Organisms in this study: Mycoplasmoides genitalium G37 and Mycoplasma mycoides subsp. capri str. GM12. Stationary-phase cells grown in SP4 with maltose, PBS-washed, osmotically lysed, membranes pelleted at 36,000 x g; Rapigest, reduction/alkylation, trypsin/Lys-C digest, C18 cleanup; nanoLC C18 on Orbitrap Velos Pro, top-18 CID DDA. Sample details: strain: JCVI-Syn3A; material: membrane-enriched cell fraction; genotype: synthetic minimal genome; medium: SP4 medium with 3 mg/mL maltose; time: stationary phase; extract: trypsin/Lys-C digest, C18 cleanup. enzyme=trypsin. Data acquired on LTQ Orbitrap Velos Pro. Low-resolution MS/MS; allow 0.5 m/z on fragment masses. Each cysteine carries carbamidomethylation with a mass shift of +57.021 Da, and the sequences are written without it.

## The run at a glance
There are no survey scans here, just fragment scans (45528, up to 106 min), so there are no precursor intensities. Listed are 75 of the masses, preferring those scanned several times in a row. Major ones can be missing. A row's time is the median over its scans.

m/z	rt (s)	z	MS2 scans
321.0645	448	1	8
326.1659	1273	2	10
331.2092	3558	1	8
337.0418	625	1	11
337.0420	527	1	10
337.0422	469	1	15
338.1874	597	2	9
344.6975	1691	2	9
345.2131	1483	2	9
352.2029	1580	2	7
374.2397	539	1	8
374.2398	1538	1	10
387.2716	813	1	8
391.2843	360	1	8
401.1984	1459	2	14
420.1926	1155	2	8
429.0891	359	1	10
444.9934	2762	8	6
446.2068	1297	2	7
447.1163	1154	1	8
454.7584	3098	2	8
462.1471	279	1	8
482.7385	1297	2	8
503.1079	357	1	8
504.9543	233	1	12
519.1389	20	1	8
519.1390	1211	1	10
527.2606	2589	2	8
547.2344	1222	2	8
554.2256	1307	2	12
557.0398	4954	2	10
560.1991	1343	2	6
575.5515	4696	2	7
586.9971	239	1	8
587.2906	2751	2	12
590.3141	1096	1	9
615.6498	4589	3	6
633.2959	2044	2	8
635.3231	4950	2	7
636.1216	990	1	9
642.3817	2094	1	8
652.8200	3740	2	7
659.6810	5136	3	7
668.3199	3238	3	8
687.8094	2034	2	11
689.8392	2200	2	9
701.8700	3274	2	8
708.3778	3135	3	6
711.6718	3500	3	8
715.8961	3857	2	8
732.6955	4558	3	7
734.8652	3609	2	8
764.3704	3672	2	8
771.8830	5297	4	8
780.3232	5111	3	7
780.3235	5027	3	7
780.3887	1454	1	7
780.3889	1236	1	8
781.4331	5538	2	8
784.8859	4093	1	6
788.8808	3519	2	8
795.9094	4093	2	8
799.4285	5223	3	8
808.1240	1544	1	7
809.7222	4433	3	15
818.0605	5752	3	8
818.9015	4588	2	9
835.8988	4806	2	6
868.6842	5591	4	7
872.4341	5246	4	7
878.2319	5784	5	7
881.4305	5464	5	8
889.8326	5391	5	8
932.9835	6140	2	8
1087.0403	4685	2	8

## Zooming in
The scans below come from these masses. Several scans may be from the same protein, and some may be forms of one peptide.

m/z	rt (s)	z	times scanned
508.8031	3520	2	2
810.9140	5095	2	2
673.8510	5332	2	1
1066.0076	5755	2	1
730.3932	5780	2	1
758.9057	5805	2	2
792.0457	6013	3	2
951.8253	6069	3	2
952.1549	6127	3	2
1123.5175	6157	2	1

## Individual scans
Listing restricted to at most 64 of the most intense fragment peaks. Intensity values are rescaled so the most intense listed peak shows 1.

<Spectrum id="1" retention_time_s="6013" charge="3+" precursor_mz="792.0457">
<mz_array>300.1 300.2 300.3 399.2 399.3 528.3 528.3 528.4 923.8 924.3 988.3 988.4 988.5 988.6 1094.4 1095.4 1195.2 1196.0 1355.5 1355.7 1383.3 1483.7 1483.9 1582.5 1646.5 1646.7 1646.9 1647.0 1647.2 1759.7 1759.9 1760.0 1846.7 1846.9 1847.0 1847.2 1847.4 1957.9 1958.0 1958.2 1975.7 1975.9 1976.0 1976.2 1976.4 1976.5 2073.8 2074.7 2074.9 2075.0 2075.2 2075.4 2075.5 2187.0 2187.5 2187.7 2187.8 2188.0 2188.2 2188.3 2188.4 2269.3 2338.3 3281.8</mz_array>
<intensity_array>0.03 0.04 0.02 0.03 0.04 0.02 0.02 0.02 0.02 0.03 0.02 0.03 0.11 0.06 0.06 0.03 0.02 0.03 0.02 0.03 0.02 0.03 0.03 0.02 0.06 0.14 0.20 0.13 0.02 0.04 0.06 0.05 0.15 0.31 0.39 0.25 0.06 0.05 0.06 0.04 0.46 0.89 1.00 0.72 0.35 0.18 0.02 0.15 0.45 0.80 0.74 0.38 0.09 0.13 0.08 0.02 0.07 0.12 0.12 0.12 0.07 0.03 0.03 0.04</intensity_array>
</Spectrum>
Peptide call: DALVESLYQAYTDNDWTNKK
Estimated probability: 0.90
Runners-up: none close
From: Signal recognition particle receptor FtsY (ftsY, Q6MTB9, Mycoplasma mycoides)
Fragment matches:
y11	1355.7
y12	1483.9
y13	1646.9
y14	1759.9
y15	1847.0
y15^2	924.3
y16	1976.0
y16^2	988.5
y17	2075.0
y18	2188.3
b3	300.2
b4	399.3
b5	528.3

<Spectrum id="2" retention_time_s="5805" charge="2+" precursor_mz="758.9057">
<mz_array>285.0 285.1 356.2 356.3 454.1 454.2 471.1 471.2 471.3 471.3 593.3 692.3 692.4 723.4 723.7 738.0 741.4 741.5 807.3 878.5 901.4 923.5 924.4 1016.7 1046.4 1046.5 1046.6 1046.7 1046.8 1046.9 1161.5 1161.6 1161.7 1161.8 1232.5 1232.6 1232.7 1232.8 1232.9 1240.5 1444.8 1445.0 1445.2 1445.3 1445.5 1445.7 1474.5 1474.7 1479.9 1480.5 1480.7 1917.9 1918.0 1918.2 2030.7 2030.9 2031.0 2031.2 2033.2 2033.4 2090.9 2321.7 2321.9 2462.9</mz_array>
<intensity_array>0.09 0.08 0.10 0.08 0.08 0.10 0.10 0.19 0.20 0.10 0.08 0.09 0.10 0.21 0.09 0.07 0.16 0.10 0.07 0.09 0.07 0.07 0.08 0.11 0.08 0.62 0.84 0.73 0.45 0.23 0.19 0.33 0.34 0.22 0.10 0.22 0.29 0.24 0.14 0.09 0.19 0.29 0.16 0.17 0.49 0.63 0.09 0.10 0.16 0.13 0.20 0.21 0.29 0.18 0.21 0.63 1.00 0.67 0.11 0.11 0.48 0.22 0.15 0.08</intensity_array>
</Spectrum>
Peptide call: none found

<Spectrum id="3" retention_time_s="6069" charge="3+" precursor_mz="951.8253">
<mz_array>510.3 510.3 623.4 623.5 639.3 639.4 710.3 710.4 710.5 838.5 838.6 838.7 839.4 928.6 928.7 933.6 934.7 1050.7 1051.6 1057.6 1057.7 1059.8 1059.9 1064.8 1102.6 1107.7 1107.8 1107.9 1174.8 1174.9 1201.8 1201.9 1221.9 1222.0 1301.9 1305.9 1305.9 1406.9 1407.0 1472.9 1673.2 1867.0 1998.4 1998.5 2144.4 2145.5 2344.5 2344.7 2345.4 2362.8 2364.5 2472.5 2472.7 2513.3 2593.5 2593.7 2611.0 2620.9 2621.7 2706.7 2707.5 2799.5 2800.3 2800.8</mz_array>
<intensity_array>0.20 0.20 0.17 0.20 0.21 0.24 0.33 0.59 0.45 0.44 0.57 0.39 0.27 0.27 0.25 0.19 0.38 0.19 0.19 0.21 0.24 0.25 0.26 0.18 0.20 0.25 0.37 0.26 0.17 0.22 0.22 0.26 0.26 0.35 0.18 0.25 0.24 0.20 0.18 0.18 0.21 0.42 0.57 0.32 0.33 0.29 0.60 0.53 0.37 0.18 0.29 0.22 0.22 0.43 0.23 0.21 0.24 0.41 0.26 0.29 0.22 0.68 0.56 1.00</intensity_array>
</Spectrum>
Peptide call: SAPHEVLLVIDATTGQNGVIQAEEFSK
Estimated probability: 0.90
Runners-up: none close
From: Signal recognition particle receptor FtsY (ftsY, Q6MTB9, Mycoplasma mycoides)
Fragment matches:
y4	510.3
y5	639.4
y6	710.4
y7	838.6
y9	1050.7
y10	1107.8
y11	1222.0
y13	1406.9
b10	1059.9
b11	1174.9
b12^2	623.5
b21	2144.4
b23	2344.5
y8-18	933.6
y8-17	934.7
b9-18	928.6
b25-18^2	1301.9
b21 13C	2145.5

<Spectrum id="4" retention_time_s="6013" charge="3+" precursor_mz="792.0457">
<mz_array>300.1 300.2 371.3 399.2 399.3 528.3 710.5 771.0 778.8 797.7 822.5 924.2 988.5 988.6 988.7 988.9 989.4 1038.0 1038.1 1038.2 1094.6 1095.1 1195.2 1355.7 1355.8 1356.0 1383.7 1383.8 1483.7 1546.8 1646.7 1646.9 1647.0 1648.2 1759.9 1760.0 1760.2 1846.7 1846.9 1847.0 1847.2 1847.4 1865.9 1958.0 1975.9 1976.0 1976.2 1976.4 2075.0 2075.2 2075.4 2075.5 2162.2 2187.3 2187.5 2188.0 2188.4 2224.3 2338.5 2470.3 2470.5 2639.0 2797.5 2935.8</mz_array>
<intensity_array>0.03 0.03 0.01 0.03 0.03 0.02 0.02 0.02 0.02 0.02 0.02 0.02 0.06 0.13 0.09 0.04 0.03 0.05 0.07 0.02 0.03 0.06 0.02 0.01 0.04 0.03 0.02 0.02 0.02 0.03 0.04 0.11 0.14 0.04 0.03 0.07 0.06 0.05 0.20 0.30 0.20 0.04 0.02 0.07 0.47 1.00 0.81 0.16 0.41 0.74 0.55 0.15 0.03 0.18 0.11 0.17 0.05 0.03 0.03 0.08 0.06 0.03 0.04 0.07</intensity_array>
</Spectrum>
Same precursor as scan 1 and at about the same time. Recurring here: that scan's y11, y12, y13, y14, y15, y16, y16^2 and y17.
Peptide call: DALVESLYQAYTDNDWTNKK
Estimated probability: 0.90
Runners-up: none close
From: Signal recognition particle receptor FtsY (ftsY, Q6MTB9, Mycoplasma mycoides)
Fragment matches:
y11	1355.8
y12	1483.7
y13	1647.0
y14	1760.0
y15	1847.0
y16	1976.0
y16^2	988.6
y17	2075.2
y17^2	1038.1
y18^2	1094.6
b3	300.2
b4	399.3
b5	528.3
y13 13C	1648.2

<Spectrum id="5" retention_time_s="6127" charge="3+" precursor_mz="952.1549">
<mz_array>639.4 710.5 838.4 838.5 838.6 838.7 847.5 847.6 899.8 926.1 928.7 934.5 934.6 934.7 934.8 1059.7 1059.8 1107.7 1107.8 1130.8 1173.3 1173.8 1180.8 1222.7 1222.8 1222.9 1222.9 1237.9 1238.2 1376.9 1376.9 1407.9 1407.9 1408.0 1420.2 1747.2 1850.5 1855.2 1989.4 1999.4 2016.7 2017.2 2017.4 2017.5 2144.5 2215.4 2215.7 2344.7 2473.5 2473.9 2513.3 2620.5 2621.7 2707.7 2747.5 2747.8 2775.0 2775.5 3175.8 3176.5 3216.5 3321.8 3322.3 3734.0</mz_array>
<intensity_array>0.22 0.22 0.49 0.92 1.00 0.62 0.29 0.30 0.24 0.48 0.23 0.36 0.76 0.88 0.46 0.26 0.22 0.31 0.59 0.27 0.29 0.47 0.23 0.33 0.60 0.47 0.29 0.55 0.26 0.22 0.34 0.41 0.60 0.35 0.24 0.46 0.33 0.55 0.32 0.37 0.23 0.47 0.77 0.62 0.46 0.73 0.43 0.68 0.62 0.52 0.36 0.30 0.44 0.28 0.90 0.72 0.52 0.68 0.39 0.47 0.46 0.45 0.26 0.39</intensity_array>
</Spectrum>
Relative to scan 3, the neutral mass is about 0.99 Da heavier. The peaks in common include scan 3's b10, y5, y6, y7 and y10.
Peptide call: SAPHEVLLVIDATTGQN[Deamidated]GVIQAEEFSK
Estimated probability: 0.90
Runners-up: none close
From: Signal recognition particle receptor FtsY (ftsY, Q6MTB9, Mycoplasma mycoides)
Fragment matches:
y5	639.4
y6	710.5
y7	838.6
y10	1107.8
y11	1222.8
y13	1407.9
y25^3	899.8
b8	847.6
b10	1059.7
b20	2017.4
b23^2	1173.3
b24^2	1237.9
b9-18	928.7

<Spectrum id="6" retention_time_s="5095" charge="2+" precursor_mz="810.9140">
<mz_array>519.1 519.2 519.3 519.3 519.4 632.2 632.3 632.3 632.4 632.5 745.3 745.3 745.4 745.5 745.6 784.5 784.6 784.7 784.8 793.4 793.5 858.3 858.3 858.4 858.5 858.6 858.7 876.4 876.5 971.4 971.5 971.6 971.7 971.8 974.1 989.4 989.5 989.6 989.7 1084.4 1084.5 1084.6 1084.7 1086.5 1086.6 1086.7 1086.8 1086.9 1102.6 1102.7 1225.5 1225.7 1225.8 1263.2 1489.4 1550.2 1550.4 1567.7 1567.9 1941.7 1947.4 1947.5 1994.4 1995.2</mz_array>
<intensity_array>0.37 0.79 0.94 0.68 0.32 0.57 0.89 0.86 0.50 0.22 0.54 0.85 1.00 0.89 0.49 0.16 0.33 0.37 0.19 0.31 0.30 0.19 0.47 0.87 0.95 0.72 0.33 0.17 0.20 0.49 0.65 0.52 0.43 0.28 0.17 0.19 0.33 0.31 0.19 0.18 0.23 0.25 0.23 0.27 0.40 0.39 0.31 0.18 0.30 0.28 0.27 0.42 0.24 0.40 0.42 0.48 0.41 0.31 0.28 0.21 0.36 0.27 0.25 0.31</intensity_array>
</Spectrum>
Peptide call: EQNYDLLLIDTAGR
Estimated probability: 0.90
Runners-up: none close
From: Signal recognition particle receptor FtsY (ftsY, Q6MTB9, Mycoplasma mycoides)
Fragment matches:
y5	519.3
y6	632.3
y7	745.4
y8	858.5
y9	971.5
y10	1086.6
b7	876.5
b8	989.5
b9	1102.6
b9-18	1084.6

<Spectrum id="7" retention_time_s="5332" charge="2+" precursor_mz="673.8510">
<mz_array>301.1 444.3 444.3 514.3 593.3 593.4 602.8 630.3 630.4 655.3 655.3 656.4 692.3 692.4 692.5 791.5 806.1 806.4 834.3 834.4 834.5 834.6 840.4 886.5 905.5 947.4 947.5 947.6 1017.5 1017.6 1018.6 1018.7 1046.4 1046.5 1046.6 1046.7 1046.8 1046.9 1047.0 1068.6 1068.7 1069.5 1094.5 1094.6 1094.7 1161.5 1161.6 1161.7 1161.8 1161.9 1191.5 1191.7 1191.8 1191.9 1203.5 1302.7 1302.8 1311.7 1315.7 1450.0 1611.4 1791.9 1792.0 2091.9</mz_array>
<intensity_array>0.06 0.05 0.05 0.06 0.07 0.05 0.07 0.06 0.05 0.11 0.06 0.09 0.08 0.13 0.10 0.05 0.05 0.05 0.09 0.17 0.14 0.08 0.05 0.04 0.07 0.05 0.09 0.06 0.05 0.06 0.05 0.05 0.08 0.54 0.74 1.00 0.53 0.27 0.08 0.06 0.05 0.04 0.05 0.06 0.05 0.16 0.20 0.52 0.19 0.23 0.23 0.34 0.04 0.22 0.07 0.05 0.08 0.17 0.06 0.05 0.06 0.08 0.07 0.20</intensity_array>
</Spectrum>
Peptide call: NADPASVVFDAIK
Estimated probability: 0.75
Runners-up: none close
From: Signal recognition particle receptor FtsY (ftsY, Q6MTB9, Mycoplasma mycoides), if the peptide is right
Fragment matches:
y5	593.3
y6	692.4
y7	791.5
y10	1046.7
y11	1161.7
b3	301.1
b7	655.3

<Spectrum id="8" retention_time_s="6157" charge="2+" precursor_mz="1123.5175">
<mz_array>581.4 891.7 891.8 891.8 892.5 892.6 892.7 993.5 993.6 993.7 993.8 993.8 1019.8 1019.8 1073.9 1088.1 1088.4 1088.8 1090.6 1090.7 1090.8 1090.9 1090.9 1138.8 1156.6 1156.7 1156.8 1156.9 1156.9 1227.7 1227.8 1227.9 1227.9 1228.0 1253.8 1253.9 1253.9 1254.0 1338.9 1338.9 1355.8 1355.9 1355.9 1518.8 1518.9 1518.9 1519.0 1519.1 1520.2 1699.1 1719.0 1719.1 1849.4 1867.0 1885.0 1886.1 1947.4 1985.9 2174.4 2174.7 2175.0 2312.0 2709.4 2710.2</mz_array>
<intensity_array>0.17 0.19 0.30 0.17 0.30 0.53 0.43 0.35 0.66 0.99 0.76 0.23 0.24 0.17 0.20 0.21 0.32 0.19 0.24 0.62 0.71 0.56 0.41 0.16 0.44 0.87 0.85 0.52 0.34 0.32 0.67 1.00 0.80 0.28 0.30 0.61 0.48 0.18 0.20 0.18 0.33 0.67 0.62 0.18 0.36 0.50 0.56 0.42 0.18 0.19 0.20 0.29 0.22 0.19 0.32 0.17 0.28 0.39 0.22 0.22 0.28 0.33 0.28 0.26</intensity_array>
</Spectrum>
Compared with scan 1, this peptide measures about 128.09 Da lighter. Moved by the same mass: scan 1's y11 to 1227.9 (y10 here), y12 to 1355.9 (y11 here), y13 to 1519.0 (y12 here), y15 to 1719.1 (y14 here), y17 to 1947.4 (y16 here).
Peptide call: DALVESLYQAYTDNDWTNK
Estimated probability: 0.99
Runners-up: none close
From: Signal recognition particle receptor FtsY (ftsY, Q6MTB9, Mycoplasma mycoides)
Fragment matches:
y7	892.6
y8	993.7
y9	1156.7
y10	1227.9
y11	1355.9
y12	1519.0
y14	1719.1
y16	1947.4
b8	891.8
b9	1019.8
b10	1090.8
b11	1253.9
b15	1699.1
b16	1885.0
y9-18	1138.8
y11-17	1338.9
b10-17	1073.9
b16-18	1867.0
b16 13C	1886.1

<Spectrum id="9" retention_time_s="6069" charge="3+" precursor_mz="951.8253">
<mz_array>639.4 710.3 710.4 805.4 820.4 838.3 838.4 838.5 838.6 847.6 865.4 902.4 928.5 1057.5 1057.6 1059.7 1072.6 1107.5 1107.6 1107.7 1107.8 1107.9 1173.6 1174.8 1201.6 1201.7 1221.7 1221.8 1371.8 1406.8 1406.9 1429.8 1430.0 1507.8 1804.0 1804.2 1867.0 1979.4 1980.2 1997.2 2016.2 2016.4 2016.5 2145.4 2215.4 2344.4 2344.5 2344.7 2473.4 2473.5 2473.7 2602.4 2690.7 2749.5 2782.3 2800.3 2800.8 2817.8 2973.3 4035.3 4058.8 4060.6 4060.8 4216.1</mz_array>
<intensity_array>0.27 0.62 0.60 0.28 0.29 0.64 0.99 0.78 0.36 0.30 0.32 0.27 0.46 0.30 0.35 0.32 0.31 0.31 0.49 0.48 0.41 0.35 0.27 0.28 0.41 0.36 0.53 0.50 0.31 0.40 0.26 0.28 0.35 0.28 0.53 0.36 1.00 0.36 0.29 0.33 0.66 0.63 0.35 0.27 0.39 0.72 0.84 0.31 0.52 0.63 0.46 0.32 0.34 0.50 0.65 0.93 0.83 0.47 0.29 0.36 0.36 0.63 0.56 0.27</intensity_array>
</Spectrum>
Same precursor as scan 3 and at about the same time. Shared peaks include that scan's b11, b23, y5, y6, y7, y10, y11 and y13.
Peptide call: SAPHEVLLVIDATTGQNGVIQAEEFSK
Estimated probability: 0.99
Runners-up: none close
From: Signal recognition particle receptor FtsY (ftsY, Q6MTB9, Mycoplasma mycoides)
Fragment matches:
y5	639.4
y6	710.3
y7	838.4
y10	1107.6
y11	1221.7
y13	1406.8
y14	1507.8
b8	847.6
b10	1059.7
b11	1174.8
b18	1804.0
b18^2	902.4
b20	2016.2
b21^2	1072.6
b22	2215.4
b23	2344.5
b24	2473.5
y7-18	820.4
b14-18	1429.8

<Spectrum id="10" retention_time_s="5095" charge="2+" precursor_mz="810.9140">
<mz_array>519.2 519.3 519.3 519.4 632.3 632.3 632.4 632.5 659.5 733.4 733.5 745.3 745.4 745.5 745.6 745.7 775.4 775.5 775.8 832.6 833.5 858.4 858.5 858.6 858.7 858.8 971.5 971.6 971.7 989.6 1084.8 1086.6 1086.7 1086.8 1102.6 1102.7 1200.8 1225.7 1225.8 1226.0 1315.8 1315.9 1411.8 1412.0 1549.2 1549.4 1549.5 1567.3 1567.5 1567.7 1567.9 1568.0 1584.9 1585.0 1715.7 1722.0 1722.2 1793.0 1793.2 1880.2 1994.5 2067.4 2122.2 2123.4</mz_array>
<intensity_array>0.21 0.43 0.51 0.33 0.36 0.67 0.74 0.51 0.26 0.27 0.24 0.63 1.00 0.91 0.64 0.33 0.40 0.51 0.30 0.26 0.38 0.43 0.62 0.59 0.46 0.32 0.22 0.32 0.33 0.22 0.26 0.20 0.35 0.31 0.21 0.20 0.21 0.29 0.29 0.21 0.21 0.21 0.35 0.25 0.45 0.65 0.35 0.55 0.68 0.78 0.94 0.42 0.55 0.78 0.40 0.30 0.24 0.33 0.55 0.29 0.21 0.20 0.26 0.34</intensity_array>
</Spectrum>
The same precursor as scan 6 and at about the same time. Shared peaks include that scan's b8, b9, y5, y6, y7, y8, y9 and y10.
Peptide call: EQNYDLLLIDTAGR
Estimated probability: 0.90
Runners-up: none close
From: Signal recognition particle receptor FtsY (ftsY, Q6MTB9, Mycoplasma mycoides)
Fragment matches:
y5	519.3
y6	632.4
y7	745.4
y8	858.5
y9	971.7
y10	1086.7
b8	989.6
b9	1102.6
b9-18	1084.8
b10-17	1200.8

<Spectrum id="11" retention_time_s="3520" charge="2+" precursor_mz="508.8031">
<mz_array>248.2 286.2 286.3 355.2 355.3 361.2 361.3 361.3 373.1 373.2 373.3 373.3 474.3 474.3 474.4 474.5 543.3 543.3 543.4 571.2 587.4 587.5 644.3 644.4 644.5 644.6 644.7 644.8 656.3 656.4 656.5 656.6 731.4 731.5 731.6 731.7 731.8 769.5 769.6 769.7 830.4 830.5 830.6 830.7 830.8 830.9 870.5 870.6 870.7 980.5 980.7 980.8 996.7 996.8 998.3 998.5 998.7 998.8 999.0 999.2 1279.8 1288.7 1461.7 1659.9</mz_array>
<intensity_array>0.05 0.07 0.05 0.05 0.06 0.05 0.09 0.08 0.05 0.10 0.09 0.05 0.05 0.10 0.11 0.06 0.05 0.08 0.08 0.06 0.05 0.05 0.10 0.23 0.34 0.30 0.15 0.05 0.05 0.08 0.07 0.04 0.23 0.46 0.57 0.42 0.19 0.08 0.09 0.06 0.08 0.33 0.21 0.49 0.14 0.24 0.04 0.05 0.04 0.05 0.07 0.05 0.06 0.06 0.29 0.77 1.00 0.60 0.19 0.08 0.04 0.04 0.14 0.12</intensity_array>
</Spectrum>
Peptide call: ADVSGIILTK
Estimated probability: 0.90
Runners-up: none close
From: Signal recognition particle receptor FtsY (ftsY, Q6MTB9, Mycoplasma mycoides)
Fragment matches:
y2	248.2
y3	361.3
y4	474.4
y5	587.5
y6	644.5
y7	731.6
y8	830.7
b3	286.2
b4	373.2
b6	543.3
b7	656.4
b8	769.6
b9	870.6
b4-18	355.3

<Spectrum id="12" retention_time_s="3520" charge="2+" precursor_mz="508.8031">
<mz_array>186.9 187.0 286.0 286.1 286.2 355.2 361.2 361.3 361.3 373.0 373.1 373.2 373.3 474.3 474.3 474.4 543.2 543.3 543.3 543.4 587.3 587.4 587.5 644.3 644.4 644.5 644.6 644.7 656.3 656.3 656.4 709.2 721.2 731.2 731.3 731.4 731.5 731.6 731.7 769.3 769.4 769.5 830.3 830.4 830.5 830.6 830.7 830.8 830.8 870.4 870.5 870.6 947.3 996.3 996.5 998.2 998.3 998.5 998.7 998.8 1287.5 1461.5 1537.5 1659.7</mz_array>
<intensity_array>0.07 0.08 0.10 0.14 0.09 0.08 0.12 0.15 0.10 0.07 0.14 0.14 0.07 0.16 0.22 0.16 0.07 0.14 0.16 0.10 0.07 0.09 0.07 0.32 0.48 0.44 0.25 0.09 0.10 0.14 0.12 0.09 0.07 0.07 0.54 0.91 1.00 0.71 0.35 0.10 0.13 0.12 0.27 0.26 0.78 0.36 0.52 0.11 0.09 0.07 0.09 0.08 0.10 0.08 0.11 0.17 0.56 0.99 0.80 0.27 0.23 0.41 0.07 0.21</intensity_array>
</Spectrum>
The same precursor as scan 11 and at about the same time. The peaks in common include that scan's b8, b9, y3, y4, y5, y6, y7 and y8.
Peptide call: ADVSGIILTK
Estimated probability: 0.99
Runners-up: none close
From: Signal recognition particle receptor FtsY (ftsY, Q6MTB9, Mycoplasma mycoides)
Fragment matches:
y3	361.3
y4	474.3
y5	587.4
y6	644.4
y7	731.5
y8	830.5
b2	187.0
b3	286.1
b4	373.1
b6	543.3
b7	656.3
b8	769.4
b9	870.5
b4-18	355.2

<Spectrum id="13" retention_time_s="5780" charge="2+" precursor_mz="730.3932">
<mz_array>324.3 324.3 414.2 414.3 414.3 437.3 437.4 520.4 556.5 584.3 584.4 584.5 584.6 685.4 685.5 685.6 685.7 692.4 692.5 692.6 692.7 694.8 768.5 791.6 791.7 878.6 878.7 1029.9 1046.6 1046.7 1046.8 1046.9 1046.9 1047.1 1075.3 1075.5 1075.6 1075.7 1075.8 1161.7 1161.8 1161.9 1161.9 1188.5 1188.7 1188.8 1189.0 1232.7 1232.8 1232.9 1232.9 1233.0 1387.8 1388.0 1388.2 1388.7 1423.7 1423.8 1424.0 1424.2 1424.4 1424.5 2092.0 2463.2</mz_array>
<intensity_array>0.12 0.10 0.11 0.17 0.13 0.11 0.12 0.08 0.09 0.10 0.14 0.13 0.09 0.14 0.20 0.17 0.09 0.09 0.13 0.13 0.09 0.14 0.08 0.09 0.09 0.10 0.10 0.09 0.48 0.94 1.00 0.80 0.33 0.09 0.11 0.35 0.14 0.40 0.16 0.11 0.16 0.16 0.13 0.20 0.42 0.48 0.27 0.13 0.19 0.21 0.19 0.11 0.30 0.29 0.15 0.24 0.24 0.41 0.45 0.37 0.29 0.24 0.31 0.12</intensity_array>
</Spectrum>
Peptide call: LNADPASVVFDAIK
Estimated probability: 0.90
Runners-up: none close
From: Signal recognition particle receptor FtsY (ftsY, Q6MTB9, Mycoplasma mycoides)
Fragment matches:
y6	692.5
y7	791.6
y8	878.7
y10	1046.8
y11	1161.9
y12	1232.9
b4	414.3
b8	768.5
y10-17	1029.9

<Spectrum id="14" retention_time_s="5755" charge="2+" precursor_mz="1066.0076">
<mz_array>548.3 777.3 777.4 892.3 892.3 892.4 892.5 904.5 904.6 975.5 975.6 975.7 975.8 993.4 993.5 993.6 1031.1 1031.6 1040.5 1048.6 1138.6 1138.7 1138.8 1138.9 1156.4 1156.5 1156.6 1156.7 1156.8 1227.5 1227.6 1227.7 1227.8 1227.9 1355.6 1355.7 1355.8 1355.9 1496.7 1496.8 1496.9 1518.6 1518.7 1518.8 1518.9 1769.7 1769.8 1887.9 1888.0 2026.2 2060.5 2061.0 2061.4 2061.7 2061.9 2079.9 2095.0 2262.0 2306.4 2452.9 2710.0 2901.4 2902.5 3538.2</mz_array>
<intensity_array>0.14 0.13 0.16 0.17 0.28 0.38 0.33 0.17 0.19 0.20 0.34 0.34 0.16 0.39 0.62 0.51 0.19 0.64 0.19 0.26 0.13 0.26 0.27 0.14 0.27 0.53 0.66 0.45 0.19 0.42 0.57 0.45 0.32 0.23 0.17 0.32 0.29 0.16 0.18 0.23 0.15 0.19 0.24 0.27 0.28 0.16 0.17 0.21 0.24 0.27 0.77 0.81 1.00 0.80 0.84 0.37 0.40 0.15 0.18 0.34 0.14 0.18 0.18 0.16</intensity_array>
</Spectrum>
Compared with scan 8, this peptide measures about 115.02 Da lighter. The peaks in common include that scan's y7, y8, y9, y10, y11 and y12. Shifted by that mass: scan 8's b9 to 904.6 (b8 here), b10 to 975.6 (b9 here), b11 to 1138.8 (b10 here), b16 to 1769.8 (b15 here).
Peptide call: ALVESLYQAYTDNDWTNK
Estimated probability: 0.90
Runners-up: none close
From: Signal recognition particle receptor FtsY (ftsY, Q6MTB9, Mycoplasma mycoides)
Fragment matches:
y4	548.3
y6	777.4
y7	892.4
y8	993.5
y9	1156.6
y10	1227.6
y11	1355.7
y12	1518.9
b8	904.6
b9	975.6
b10	1138.8
b15	1769.8

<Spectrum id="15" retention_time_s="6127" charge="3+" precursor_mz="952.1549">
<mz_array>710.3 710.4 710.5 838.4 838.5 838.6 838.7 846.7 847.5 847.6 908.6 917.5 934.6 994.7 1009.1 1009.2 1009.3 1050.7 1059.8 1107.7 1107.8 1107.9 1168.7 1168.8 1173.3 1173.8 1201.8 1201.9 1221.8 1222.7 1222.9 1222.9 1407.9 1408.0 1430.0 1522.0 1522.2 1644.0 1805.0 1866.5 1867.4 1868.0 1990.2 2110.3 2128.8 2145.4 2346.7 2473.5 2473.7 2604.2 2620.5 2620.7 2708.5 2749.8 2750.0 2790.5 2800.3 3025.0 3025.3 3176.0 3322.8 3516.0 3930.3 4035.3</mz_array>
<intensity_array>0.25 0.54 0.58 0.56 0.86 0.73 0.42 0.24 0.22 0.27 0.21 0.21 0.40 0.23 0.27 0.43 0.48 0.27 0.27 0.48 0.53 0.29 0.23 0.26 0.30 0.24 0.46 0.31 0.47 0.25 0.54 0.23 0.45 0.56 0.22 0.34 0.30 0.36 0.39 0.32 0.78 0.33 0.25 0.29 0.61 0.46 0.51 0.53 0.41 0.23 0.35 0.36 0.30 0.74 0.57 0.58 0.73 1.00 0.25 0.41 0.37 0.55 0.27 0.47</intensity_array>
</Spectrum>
Same precursor as scan 5 and at about the same time. The peaks in common include scan 5's b8, b10, b23^2, y6, y7, y10, y11 and y13.
Peptide call: SAPHEVLLVIDATTGQN[Deamidated]GVIQAEEFSK
Estimated probability: 0.75
Runners-up: SAPHEVLLVIDATTGQ[Deamidated]NGVIQAEEFSK (prob. 0.10)
From: Signal recognition particle receptor FtsY (ftsY, Q6MTB9, Mycoplasma mycoides)
Fragment matches, assuming the first:
y6	710.5
y7	838.5
y9	1050.7
y10	1107.8
y11	1222.9
y13	1408.0
b8	847.6
b10	1059.8
b18	1805.0
b20^2	1009.3
b21	2145.4
b23^2	1173.3
b26	2708.5
y8-17	934.6
y19-18	1990.2
y26-18^3	917.5
b14-18	1430.0

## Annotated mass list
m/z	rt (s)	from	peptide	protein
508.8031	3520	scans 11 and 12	ADVSGIILTK	ftsY
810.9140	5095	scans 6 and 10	EQNYDLLLIDTAGR	ftsY
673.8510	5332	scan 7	NADPASVVFDAIK (uncertain)	ftsY, if the peptide is right
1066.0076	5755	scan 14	ALVESLYQAYTDNDWTNK	ftsY
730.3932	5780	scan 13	LNADPASVVFDAIK	ftsY
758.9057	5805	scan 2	not assigned	-
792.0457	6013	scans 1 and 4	DALVESLYQAYTDNDWTNKK	ftsY
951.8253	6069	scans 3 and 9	SAPHEVLLVIDATTGQNGVIQAEEFSK	ftsY
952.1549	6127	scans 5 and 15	SAPHEVLLVIDATTGQN[Deamidated]GVIQAEEFSK	ftsY
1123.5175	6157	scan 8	DALVESLYQAYTDNDWTNK	ftsY

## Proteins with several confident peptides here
- Scans 1, 3, 4, 5, 6, 8, 9, 10, 11, 12, 13, 14 and 15: 7 peptides of Signal recognition particle receptor FtsY (ftsY, Q6MTB9, Mycoplasma mycoides). These scans cover residues 156-175, 252-265, 269-282, 306-332 and 334-343 of its 400 residues. Scan 7 may belong here too.